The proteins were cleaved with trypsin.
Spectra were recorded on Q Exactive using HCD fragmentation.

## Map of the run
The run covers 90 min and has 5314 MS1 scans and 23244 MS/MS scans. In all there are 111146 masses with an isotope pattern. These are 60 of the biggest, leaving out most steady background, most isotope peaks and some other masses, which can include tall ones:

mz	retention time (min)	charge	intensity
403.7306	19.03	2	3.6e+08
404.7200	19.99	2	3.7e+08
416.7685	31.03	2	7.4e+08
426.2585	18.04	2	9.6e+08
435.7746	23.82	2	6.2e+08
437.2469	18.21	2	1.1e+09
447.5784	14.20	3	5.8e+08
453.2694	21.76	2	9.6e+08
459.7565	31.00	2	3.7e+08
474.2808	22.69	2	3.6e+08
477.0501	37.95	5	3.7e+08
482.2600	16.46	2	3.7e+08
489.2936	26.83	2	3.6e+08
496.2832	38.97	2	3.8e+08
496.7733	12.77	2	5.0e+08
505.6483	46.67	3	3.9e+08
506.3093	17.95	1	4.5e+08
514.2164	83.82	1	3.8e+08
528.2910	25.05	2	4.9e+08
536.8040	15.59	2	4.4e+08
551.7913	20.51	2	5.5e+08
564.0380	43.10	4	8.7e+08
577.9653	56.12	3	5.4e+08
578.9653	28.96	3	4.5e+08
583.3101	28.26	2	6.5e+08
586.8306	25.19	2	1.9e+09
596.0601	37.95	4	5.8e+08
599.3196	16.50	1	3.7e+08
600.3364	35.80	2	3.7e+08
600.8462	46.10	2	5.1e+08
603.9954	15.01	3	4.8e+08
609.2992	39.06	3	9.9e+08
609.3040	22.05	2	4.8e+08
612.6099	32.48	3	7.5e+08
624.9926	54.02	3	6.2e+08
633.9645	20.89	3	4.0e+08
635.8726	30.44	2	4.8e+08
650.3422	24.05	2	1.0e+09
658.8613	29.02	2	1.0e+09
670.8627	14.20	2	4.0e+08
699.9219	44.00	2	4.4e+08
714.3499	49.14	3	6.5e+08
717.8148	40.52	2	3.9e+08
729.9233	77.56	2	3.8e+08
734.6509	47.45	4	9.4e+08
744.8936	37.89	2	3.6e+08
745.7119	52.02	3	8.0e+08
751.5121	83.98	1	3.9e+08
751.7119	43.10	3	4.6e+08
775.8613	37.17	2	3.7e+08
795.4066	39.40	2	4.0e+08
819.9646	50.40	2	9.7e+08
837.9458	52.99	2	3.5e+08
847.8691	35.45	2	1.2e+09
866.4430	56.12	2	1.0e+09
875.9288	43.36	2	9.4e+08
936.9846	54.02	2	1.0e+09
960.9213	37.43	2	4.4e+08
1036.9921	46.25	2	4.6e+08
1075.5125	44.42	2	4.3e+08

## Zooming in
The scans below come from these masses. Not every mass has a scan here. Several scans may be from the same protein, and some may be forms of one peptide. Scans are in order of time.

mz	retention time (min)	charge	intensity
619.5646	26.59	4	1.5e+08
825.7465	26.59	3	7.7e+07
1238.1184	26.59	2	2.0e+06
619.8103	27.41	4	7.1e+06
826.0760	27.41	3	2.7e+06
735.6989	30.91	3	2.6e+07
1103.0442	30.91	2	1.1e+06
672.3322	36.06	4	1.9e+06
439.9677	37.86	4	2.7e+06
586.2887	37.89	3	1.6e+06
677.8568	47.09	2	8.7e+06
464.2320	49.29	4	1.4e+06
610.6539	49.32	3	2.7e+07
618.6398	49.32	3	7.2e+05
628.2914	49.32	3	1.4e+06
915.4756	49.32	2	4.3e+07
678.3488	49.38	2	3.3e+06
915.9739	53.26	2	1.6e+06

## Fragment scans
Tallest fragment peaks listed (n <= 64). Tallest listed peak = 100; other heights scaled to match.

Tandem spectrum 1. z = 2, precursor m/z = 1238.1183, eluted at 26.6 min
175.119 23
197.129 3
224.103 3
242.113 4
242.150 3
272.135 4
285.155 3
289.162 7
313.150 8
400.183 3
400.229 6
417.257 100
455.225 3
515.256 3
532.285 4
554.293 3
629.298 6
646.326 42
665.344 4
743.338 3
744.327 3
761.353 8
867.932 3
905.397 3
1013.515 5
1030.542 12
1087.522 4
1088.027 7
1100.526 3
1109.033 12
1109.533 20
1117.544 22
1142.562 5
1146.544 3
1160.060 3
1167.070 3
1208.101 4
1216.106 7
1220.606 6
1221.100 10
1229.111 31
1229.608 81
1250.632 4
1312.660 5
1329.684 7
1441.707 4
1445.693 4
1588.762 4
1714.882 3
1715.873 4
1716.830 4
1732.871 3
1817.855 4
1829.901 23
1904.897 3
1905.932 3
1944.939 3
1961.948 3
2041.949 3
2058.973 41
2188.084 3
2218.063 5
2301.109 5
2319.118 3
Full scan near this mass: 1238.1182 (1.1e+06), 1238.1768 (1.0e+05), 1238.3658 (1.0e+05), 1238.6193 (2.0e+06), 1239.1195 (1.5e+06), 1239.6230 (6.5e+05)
Assignments: 175.119: y1 | 289.162: y2 | 417.257: y3 | 532.285: y4 | 646.326: y5 | 761.353: y6 | 1030.542: y8 | 1329.684: y11 | 1117.544: y21^2+ | 1167.070: y22^2+ | 242.150: b3 | 554.293: b7 | 1146.544: b13 | 1445.693: b16 | 1714.882: b18 | 1829.901: b19 | 2058.973: b21 | 2301.109: b23 | 272.135: y2-NH3 | 400.229: y3-NH3 | 515.256: y4-NH3 | 629.298: y5-NH3 | 743.338: y6-H2O | 744.327: y6-NH3 | 1013.515: y8-NH3 | 1142.562: y9-NH3 | 1312.660: y11-NH3 | 1441.707: y12-NH3 | 1588.762: y13-NH3 | 1716.830: y15-NH3 | 1904.897: y17-NH3 | 1109.033: y21-NH3^2+ | 2041.949: b21-NH3 | 1229.111: precursor-H2O^2+ | 1229.608: precursor-NH3^2+ | 197.129: int. VP | 224.103: int. PSG-H2O | 242.113: int. PSG | 313.150: int. PSGA | 400.183: int. PSGAS | 1109.533: y21-NH3^2+ isotope | 1715.873: b18 isotope
Likeliest peptide: AAVPSGASTGAFEAVELRDNDKNR (prob. 0.90)
From: Enolase (eno, A3DBQ5, Acetivibrio thermocellus)

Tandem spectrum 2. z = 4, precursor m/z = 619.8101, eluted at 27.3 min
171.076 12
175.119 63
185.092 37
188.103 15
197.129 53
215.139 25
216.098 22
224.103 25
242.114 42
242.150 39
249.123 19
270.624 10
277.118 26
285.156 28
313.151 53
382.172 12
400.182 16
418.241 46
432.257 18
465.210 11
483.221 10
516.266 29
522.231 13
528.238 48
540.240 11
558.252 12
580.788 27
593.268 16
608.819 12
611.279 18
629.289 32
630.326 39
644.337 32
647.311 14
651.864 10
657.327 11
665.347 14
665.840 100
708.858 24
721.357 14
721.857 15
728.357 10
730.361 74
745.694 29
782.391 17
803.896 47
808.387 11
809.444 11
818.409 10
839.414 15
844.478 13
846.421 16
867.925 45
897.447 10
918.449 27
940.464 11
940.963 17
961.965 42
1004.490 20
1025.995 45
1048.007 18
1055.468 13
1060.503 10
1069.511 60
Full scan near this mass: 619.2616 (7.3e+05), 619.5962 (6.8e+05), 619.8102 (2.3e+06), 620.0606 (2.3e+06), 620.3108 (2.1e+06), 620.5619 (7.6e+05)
Compared with scan 1, the neutral mass is about 0.99 Da heavier. The peaks in common include scan 1's b3 and y1. Moved by the same mass: that scan's y3 to 418.241, y5 to 647.311.
Assignments: 175.119: y1 | 418.241: y3 | 647.311: y5 | 516.266: y8^2+ | 580.788: y9^2+ | 630.326: y10^2+ | 665.840: y11^2+ | 730.361: y12^2+ | 803.896: y13^2+ | 839.414: y14^2+ | 867.925: y15^2+ | 961.965: y17^2+ | 1025.995: y19^2+ | 1069.511: y20^2+ | 745.694: y21^3+ | 242.150: b3 | 657.327: y11-NH3^2+ | 721.357: y12-H2O^2+ | 1060.503: y20-H2O^2+ | 185.092: int. PS | 197.129: int. VP | 216.098: int. SGA | 224.103: int. PSG-H2O | 242.114: int. PSG | 249.123: int. FE-CO | 277.118: int. FE | 313.151: int. PSGA | 400.182: int. PSGAS | 721.857: y12-H2O^2+ isotope
Likeliest peptide: AAVPSGASTGAFEAVELRDNDKN[+0.9840]R (prob. 0.90)
From: Enolase (eno, A3DBQ5, Acetivibrio thermocellus)

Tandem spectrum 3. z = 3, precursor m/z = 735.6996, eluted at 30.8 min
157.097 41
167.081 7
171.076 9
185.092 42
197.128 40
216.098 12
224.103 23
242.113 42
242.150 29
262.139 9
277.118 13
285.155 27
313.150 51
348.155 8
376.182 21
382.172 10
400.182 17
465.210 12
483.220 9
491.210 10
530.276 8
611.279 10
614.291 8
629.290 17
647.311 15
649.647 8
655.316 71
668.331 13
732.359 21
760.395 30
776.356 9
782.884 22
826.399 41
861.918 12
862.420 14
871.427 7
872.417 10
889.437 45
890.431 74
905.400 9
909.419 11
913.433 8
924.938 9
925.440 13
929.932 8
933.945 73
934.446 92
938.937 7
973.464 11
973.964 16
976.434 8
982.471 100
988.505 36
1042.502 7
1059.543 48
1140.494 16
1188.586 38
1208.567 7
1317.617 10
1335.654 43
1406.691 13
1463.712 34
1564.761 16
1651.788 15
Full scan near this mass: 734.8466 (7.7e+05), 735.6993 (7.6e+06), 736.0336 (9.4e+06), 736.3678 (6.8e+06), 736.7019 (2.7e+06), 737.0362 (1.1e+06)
Against scan 1, the neutral mass is about 270.15 Da lighter. The peaks in common include scan 1's b3. Moved by the same mass: scan 1's y4 to 262.139 (y2 here), y5 to 376.182 (y3 here), y6 to 491.210 (y4 here), y8 to 760.395 (y6 here), y11 to 1059.543 (y9 here).
Assignments: 262.139: y2 | 376.182: y3 | 491.210: y4 | 647.311: y5 | 760.395: y6 | 889.437: y7 | 988.505: y8 | 1059.543: y9 | 530.276: y9^2+ | 1188.586: y10 | 1335.654: y11 | 668.331: y11^2+ | 1406.691: y12 | 1463.712: y13 | 732.359: y13^2+ | 1564.761: y14 | 782.884: y14^2+ | 1651.788: y15 | 826.399: y15^2+ | 861.918: y16^2+ | 890.431: y17^2+ | 933.945: y18^2+ | 982.471: y19^2+ | 655.316: y19^3+ | 242.150: b3 | 871.427: y7-H2O | 872.417: y7-NH3 | 924.938: y18-H2O^2+ | 925.440: y18-NH3^2+ | 973.464: y19-H2O^2+ | 973.964: y19-NH3^2+ | 157.097: int. PS-CO | 167.081: int. PS-H2O | 185.092: int. PS | 197.128: int. VP | 216.098: int. SGA | 224.103: int. PSG-H2O | 242.113: int. PSG | 277.118: int. FE | 313.150: int. PSGA | 348.155: int. AFE | 400.182: int. PSGAS | 862.420: y16^2+ isotope | 934.446: y18^2+ isotope
Likeliest peptide: AAVPSGASTGAFEAVELRDNDK (prob. 0.99)
From: Enolase (eno, A3DBQ5, Acetivibrio thermocellus)

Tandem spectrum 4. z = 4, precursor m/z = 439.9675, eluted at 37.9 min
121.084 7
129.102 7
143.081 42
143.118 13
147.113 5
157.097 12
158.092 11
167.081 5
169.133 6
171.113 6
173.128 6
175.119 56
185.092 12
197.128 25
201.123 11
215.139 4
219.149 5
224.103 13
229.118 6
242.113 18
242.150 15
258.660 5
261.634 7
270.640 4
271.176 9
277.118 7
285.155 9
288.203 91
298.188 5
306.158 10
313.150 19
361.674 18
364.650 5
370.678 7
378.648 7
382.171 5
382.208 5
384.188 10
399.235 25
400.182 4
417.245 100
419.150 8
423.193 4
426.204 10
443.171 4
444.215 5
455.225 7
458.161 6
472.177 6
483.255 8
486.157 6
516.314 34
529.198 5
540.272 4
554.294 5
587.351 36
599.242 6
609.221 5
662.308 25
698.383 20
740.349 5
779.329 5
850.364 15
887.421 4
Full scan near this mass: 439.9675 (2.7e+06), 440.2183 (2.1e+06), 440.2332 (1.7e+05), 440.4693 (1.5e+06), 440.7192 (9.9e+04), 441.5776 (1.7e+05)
Compared with scan 3, the neutral mass is about 448.24 Da lighter. The peaks in common include scan 3's b3. Shifted by that mass, divided by the ion's charge: that scan's y10 to 740.349 (y6 here), y11 to 887.421 (y7 here), y11^2+ to 444.215 (y7^2+ here).
Assignments: 175.119: y1 | 288.203: y2 | 417.245: y3 | 516.314: y4 | 258.660: y4^2+ | 587.351: y5 | 740.349: y6 | 370.678: y6^2+ | 887.421: y7 | 444.215: y7^2+ | 143.081: b2 | 242.150: b3 | 483.255: b6 | 554.294: b7 | 158.092: y1-NH3 | 271.176: y2-NH3 | 399.235: y3-H2O | 361.674: y6-H2O^2+ | 143.118: int. AV-CO | 157.097: int. PS-CO | 167.081: int. PS-H2O | 169.133: int. VP-CO | 171.113: int. AV | 185.092: int. PS | 197.128: int. VP | 201.123: int. VE-CO | 224.103: int. PSG-H2O | 229.118: int. VE | 242.113: int. PSG | 313.150: int. PSGA | 400.182: int. PSGAS
Likeliest peptide: AAVPSGASTGAFEAVELR + an aluminium ion in place of three protons (+23.958 Da) (site open) (prob. 0.90)
From: Enolase (eno, A3DBQ5, Acetivibrio thermocellus)

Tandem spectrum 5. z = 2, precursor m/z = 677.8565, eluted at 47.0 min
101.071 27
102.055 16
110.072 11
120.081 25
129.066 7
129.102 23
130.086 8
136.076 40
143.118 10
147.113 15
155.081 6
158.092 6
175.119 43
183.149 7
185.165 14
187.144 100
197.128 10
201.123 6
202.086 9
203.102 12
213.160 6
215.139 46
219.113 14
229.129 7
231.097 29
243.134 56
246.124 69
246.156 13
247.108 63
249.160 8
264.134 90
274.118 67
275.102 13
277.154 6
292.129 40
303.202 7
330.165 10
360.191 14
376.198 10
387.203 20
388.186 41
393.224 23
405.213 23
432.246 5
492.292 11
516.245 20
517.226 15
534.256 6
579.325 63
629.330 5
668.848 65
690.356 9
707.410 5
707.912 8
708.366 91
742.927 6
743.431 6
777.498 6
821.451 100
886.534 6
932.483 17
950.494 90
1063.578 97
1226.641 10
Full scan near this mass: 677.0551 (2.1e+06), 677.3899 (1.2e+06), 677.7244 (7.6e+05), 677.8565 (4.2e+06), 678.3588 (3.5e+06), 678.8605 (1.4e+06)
Assignments: 175.119: y1 | 246.156: y2 | 393.224: y3 | 492.292: y4 | 579.325: y5 | 708.366: y6 | 821.451: y7 | 950.494: y8 | 1063.578: y9 | 1226.641: y10 | 292.129: b2 | 405.213: b3 | 534.256: b4 | 158.092: y1-NH3 | 229.129: y2-NH3 | 376.198: y3-NH3 | 690.356: y6-H2O | 932.483: y8-H2O | 274.118: b2-H2O | 275.102: b2-NH3 | 387.203: b3-H2O | 388.186: b3-NH3 | 516.245: b4-H2O | 517.226: b4-NH3 | 629.330: b5-H2O | 101.071: a1 | 264.134: a2 | 668.848: precursor-H2O^2+ | 215.139: int. LE-CO | 219.113: int. FA | 243.134: int. LE | 249.160: int. YL-CO | 277.154: int. YL | 330.165: int. IES | 102.055: imm E | 120.081: imm F | 136.076: imm Y
Likeliest peptide: QYLEIESVFAR (prob. 0.99)
From: Enolase (eno, A3DBQ5, Acetivibrio thermocellus)

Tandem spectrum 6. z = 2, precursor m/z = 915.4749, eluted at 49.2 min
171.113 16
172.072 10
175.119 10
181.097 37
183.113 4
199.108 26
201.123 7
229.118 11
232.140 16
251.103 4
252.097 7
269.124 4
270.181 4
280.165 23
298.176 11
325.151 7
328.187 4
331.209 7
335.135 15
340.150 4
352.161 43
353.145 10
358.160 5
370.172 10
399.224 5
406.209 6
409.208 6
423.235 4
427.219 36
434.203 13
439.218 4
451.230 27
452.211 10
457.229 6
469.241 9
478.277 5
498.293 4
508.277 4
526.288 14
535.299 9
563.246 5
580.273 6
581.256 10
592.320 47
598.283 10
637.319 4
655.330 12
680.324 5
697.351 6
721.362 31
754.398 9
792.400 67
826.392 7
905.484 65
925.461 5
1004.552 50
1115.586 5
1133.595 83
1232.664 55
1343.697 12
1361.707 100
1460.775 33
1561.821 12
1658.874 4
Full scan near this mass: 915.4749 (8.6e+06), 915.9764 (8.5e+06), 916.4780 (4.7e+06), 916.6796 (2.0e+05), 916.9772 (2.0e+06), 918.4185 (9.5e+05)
Assignments: 175.119: y1 | 232.140: y2 | 331.209: y3 | 478.277: y4 | 535.299: y5 | 592.320: y6 | 721.362: y7 | 792.400: y8 | 905.484: y9 | 1004.552: y10 | 1133.595: y11 | 1232.664: y12 | 1361.707: y13 | 1460.775: y14 | 1561.821: y15 | 1658.874: y16 | 172.072: b2 | 269.124: b3 | 370.172: b4 | 469.241: b5 | 598.283: b6 | 697.351: b7 | 826.392: b8 | 925.461: b9 | 1115.586: y11-H2O | 1343.697: y13-H2O | 252.097: b3-NH3 | 352.161: b4-H2O | 353.145: b4-NH3 | 451.230: b5-H2O | 452.211: b5-NH3 | 580.273: b6-H2O | 581.256: b6-NH3 | 680.324: b7-NH3 | 171.113: int. PT-CO | 181.097: int. PT-H2O | 183.113: int. TV-H2O | 199.108: int. PT | 201.123: int. TV | 229.118: int. VE | 280.165: int. PTV-H2O | 298.176: int. PTV | 328.187: int. VEV | 340.150: int. EVE-H2O | 358.160: int. EVE | 427.219: int. PTVE | 457.229: int. VEVE | 526.288: int. PTVEV | 655.330: int. PTVEVE
Likeliest peptide: GNPTVEVEVIAEGGFVGR (prob. 0.99)
From: Enolase (eno, A3DBQ5, Acetivibrio thermocellus)

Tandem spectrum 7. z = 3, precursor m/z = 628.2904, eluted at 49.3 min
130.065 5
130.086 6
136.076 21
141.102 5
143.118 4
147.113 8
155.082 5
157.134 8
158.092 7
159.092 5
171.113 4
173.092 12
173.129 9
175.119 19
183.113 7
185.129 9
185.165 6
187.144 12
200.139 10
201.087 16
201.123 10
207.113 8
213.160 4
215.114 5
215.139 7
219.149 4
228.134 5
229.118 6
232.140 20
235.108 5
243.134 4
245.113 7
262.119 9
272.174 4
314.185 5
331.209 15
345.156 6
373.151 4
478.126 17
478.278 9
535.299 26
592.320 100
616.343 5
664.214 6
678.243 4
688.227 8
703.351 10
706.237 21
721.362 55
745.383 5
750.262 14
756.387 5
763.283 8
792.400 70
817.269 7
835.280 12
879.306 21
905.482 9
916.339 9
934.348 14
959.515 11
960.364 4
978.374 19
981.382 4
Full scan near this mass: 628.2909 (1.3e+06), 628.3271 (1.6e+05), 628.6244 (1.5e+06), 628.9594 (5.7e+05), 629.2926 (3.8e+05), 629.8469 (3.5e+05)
Relative to scan 6, this peptide measures about 52.91 Da heavier. Shared peaks include scan 6's y2, y3, y4, y5, y6, y7, y8 and y9. Moved by the same mass: scan 6's b7 to 750.262, b8 to 879.306, b9 to 978.374.
Assignments: 175.119: y1 | 232.140: y2 | 331.209: y3 | 478.278: y4 | 535.299: y5 | 592.320: y6 | 721.362: y7 | 792.400: y8 | 905.482: y9 | 750.262: b7 | 879.306: b8 | 978.374: b9 | 158.092: y1-NH3 | 215.114: y2-NH3 | 314.185: y3-NH3 | 703.351: y7-H2O | 960.364: b9-H2O | 157.134: int. IA-CO | 173.092: int. AE-CO | 173.129: int. TV-CO | 183.113: int. TV-H2O | 185.129: int. IA | 185.165: int. VI-CO | 201.087: int. AE | 201.123: int. TV | 213.160: int. VI | 229.118: int. VE | 262.119: int. GGF
Likeliest peptide: GNPTVEVEVIAEGGFVGR with an iron(III) ion in place of three protons (+52.911 Da); the site is not settled (prob. 0.90)
From: Enolase (eno, A3DBQ5, Acetivibrio thermocellus)

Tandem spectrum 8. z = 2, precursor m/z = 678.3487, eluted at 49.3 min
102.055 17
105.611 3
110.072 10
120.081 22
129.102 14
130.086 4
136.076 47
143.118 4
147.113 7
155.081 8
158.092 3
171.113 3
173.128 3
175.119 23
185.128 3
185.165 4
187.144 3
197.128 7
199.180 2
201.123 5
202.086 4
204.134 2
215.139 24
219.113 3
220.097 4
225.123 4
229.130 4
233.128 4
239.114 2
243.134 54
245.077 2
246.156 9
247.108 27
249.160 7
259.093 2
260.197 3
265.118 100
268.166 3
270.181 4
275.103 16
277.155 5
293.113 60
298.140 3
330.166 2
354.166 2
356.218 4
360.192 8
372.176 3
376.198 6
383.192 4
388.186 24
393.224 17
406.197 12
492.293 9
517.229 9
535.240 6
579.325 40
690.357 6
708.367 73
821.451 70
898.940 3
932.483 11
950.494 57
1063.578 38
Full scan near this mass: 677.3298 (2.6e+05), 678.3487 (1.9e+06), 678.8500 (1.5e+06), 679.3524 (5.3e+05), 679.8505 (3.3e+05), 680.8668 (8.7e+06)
Relative to scan 5, the neutral mass is about 0.98 Da heavier. Recurring here: that scan's y2, y3, y4, y5, y6, y7, y8 and y9. Moved by the same mass: that scan's b2 to 293.113, b3 to 406.197, b4 to 535.240.
Assignments: 175.119: y1 | 246.156: y2 | 393.224: y3 | 492.293: y4 | 579.325: y5 | 708.367: y6 | 821.451: y7 | 950.494: y8 | 1063.578: y9 | 293.113: b2 | 406.197: b3 | 535.240: b4 | 158.092: y1-NH3 | 229.130: y2-NH3 | 376.198: y3-NH3 | 690.357: y6-H2O | 932.483: y8-H2O | 275.103: b2-H2O | 388.186: b3-H2O | 517.229: b4-H2O | 102.055: a1 | 265.118: a2 | 215.139: int. LE-CO | 219.113: int. FA | 225.123: int. LE-H2O | 243.134: int. LE | 249.160: int. YL-CO | 277.155: int. YL | 330.166: int. IES | 354.166: int. EIE-H2O | 356.218: int. LEI | 372.176: int. EIE | 120.081: imm F | 136.076: imm Y
Likeliest peptide: Q[+0.9840]YLEIESVFAR (prob. 0.99)
From: Enolase (eno, A3DBQ5, Acetivibrio thermocellus)

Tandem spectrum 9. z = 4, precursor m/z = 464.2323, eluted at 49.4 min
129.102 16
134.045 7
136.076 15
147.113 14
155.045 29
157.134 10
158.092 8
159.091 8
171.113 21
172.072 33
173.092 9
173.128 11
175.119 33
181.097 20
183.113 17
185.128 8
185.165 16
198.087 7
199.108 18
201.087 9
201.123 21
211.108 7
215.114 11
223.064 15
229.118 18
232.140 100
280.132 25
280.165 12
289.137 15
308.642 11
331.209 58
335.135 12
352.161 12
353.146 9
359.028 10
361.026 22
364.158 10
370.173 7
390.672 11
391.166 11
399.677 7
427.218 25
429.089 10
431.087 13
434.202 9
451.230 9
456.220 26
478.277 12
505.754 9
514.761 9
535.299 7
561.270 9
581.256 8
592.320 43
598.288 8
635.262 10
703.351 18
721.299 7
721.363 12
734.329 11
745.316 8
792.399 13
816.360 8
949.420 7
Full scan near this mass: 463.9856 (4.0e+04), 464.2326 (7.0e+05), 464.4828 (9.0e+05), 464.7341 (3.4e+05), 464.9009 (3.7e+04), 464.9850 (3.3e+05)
Against scan 6, the neutral mass is about 23.96 Da heavier. Shared peaks include scan 6's b4, b6, y1, y2, y3, y4, y5 and y6. Moved by the same mass: scan 6's y7 to 745.316, y8 to 816.360.
Assignments: 175.119: y1 | 232.140: y2 | 331.209: y3 | 478.277: y4 | 535.299: y5 | 592.320: y6 | 745.316: y7 | 816.360: y8 | 514.761: y10^2+ | 172.072: b2 | 370.173: b4 | 598.288: b6 | 158.092: y1-NH3 | 215.114: y2-NH3 | 364.158: y7-H2O^2+ | 399.677: y8-H2O^2+ | 456.220: y9-H2O^2+ | 505.754: y10-H2O^2+ | 155.045: b2-NH3 | 352.161: b4-H2O | 353.146: b4-NH3 | 451.230: b5-H2O | 581.256: b6-NH3 | 157.134: int. IA-CO | 171.113: int. PT-CO | 173.128: int. TV-CO | 181.097: int. PT-H2O | 183.113: int. TV-H2O | 185.128: int. IA | 199.108: int. PT | 201.123: int. TV | 211.108: int. VE-H2O | 229.118: int. VE | 427.218: int. PTVE
Likeliest peptide: GNPTVEVEVIAEGGFVGR with an aluminium ion in place of three protons (+23.958 Da); the site is not settled (prob. 0.90)
From: Enolase (eno, A3DBQ5, Acetivibrio thermocellus)

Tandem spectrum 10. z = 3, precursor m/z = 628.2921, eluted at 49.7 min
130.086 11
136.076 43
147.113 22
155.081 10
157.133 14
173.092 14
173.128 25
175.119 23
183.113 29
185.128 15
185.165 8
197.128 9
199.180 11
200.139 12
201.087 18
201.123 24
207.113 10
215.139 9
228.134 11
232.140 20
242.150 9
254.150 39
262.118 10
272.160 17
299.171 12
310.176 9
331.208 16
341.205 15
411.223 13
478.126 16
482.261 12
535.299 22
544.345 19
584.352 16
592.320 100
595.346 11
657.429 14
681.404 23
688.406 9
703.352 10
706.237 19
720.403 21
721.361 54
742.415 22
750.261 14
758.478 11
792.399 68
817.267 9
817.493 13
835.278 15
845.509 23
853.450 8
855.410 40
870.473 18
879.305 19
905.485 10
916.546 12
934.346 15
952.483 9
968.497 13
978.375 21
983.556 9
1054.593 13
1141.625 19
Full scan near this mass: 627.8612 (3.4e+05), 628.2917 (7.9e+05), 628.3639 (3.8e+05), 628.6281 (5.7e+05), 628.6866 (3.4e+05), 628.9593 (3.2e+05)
Same precursor as scan 7 and at about the same time. The peaks in common include scan 7's y1, y2, y3, y5, y6, y7, y8 and y9.
Assignments: 175.119: y1 | 232.140: y2 | 331.208: y3 | 535.299: y5 | 592.320: y6 | 721.361: y7 | 792.399: y8 | 905.485: y9 | 750.261: b7 | 879.305: b8 | 978.375: b9 | 703.352: y7-H2O | 262.118: int. GGF
Likeliest peptide: GNPTVEVEVIAEGGFVGR + an iron(III) ion in place of three protons (+52.911 Da) (site open) (prob. 0.90)
From: Enolase (eno, A3DBQ5, Acetivibrio thermocellus)

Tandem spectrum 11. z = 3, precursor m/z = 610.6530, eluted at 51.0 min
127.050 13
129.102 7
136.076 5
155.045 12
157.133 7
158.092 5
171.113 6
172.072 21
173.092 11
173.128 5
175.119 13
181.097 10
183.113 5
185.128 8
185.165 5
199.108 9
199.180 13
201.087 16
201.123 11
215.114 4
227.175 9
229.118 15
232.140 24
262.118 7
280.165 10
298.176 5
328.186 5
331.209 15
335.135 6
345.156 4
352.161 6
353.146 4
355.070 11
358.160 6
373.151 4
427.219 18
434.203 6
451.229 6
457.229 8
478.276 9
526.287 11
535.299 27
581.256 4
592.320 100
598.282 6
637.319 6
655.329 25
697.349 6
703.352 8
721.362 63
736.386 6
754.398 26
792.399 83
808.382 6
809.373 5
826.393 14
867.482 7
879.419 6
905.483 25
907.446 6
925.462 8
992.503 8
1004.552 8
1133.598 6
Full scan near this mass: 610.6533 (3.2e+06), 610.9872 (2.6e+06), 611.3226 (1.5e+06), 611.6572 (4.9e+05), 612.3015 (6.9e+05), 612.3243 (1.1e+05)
The same neutral mass as scan 6, in a different charge state, but 2 min later. Shared peaks include scan 6's y4, y5, y6, y7, y8, y9, y10 and y11.
Assignments: 175.119: y1 | 232.140: y2 | 331.209: y3 | 478.276: y4 | 535.299: y5 | 592.320: y6 | 721.362: y7 | 792.399: y8 | 905.483: y9 | 1004.552: y10 | 1133.598: y11 | 172.072: b2 | 598.282: b6 | 697.349: b7 | 826.393: b8 | 925.462: b9 | 158.092: y1-NH3 | 215.114: y2-NH3 | 703.352: y7-H2O | 155.045: b2-NH3 | 352.161: b4-H2O | 353.146: b4-NH3 | 451.229: b5-H2O | 581.256: b6-NH3 | 808.382: b8-H2O | 809.373: b8-NH3 | 907.446: b9-H2O | 157.133: int. IA-CO | 171.113: int. PT-CO | 173.092: int. AE-CO | 173.128: int. TV-CO | 181.097: int. PT-H2O | 183.113: int. TV-H2O | 185.128: int. IA | 199.108: int. PT | 201.087: int. AE | 201.123: int. TV | 229.118: int. VE | 262.118: int. GGF | 280.165: int. PTV-H2O | 298.176: int. PTV | 328.186: int. VEV | 358.160: int. EVE | 427.219: int. PTVE | 457.229: int. VEVE | 526.287: int. PTVEV | 655.329: int. PTVEVE
Likeliest peptide: GNPTVEVEVIAEGGFVGR (prob. 0.99)
From: Enolase (eno, A3DBQ5, Acetivibrio thermocellus)

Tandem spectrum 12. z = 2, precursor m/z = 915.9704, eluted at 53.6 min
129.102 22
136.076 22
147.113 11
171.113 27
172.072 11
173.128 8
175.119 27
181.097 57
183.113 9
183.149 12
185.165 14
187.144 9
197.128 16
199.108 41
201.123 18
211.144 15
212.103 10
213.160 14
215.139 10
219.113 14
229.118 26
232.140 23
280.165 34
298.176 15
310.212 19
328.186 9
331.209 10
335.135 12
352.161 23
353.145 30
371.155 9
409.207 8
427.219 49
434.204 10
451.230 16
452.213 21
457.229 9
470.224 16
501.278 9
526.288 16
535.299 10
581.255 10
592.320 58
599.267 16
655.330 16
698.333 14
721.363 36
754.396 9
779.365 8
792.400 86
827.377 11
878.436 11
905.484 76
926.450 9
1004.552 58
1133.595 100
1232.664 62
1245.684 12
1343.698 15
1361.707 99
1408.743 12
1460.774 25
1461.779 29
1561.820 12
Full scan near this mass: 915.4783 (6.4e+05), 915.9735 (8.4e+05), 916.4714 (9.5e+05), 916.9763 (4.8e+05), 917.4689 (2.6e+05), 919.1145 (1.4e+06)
Against scan 11, the neutral mass is about 0.99 Da heavier. The peaks in common include scan 11's y3, y5, y6, y7, y8, y9, y10 and y11. Moved by the same mass: scan 11's b6 to 599.267, b7 to 698.333, b8 to 827.377, b9 to 926.450.
Assignments: 175.119: y1 | 232.140: y2 | 331.209: y3 | 535.299: y5 | 592.320: y6 | 721.363: y7 | 792.400: y8 | 905.484: y9 | 1004.552: y10 | 1133.595: y11 | 1232.664: y12 | 1361.707: y13 | 1460.774: y14 | 1561.820: y15 | 371.155: b4 | 470.224: b5 | 599.267: b6 | 698.333: b7 | 827.377: b8 | 926.450: b9 | 1343.698: y13-H2O | 353.145: b4-H2O | 452.213: b5-H2O | 581.255: b6-H2O | 171.113: int. PT-CO | 173.128: int. TV-CO | 181.097: int. PT-H2O | 183.113: int. TV-H2O | 185.165: int. VI-CO | 199.108: int. PT | 201.123: int. TV | 213.160: int. VI | 229.118: int. VE | 280.165: int. PTV-H2O | 298.176: int. PTV | 328.186: int. VEV | 427.219: int. PTVE | 457.229: int. VEVE | 526.288: int. PTVEV | 655.330: int. PTVEVE | 1461.779: y14 isotope
Likeliest peptide: GN[+0.9840]PTVEVEVIAEGGFVGR (prob. 0.80) or something unlisted (prob. 0.20)
From: Enolase (eno, A3DBQ5, Acetivibrio thermocellus), if the peptide is right

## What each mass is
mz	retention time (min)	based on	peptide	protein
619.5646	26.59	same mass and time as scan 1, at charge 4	AAVPSGASTGAFEAVELRDNDKNR	eno
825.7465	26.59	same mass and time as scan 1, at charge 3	AAVPSGASTGAFEAVELRDNDKNR	eno
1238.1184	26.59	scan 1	AAVPSGASTGAFEAVELRDNDKNR	eno
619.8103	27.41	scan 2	AAVPSGASTGAFEAVELRDNDKN[+0.9840]R	eno
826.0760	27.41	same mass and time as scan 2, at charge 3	AAVPSGASTGAFEAVELRDNDKN[+0.9840]R	eno
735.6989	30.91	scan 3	AAVPSGASTGAFEAVELRDNDK	eno
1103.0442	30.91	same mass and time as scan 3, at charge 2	AAVPSGASTGAFEAVELRDNDK	eno
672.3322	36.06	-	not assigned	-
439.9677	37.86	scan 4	AAVPSGASTGAFEAVELR with an aluminium ion in place of three protons (+23.958 Da) (unlocalised)	eno
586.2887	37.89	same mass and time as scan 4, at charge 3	AAVPSGASTGAFEAVELR plus an aluminium ion in place of three protons (+23.958 Da), site not determined	eno
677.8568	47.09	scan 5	QYLEIESVFAR	eno
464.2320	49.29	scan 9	GNPTVEVEVIAEGGFVGR + an aluminium ion in place of three protons (+23.958 Da) (site open)	eno
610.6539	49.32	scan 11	GNPTVEVEVIAEGGFVGR	eno
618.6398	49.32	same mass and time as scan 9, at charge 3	GNPTVEVEVIAEGGFVGR plus an aluminium ion in place of three protons (+23.958 Da), site not determined	eno
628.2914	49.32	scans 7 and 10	GNPTVEVEVIAEGGFVGR with an iron(III) ion in place of three protons (+52.911 Da); the site is not settled	eno
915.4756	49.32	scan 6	GNPTVEVEVIAEGGFVGR	eno
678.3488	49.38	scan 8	Q[+0.9840]YLEIESVFAR	eno
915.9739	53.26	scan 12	GN[+0.9840]PTVEVEVIAEGGFVGR (uncertain)	eno, if the peptide is right

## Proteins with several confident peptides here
- Scans 1, 2, 3, 4, 5, 6, 7, 8, 9, 10 and 11: 5 peptides of Enolase (eno, A3DBQ5, Acetivibrio thermocellus). These scans cover residues 3-13 and 20-61 of its 433 residues. Scan 12 may belong here too.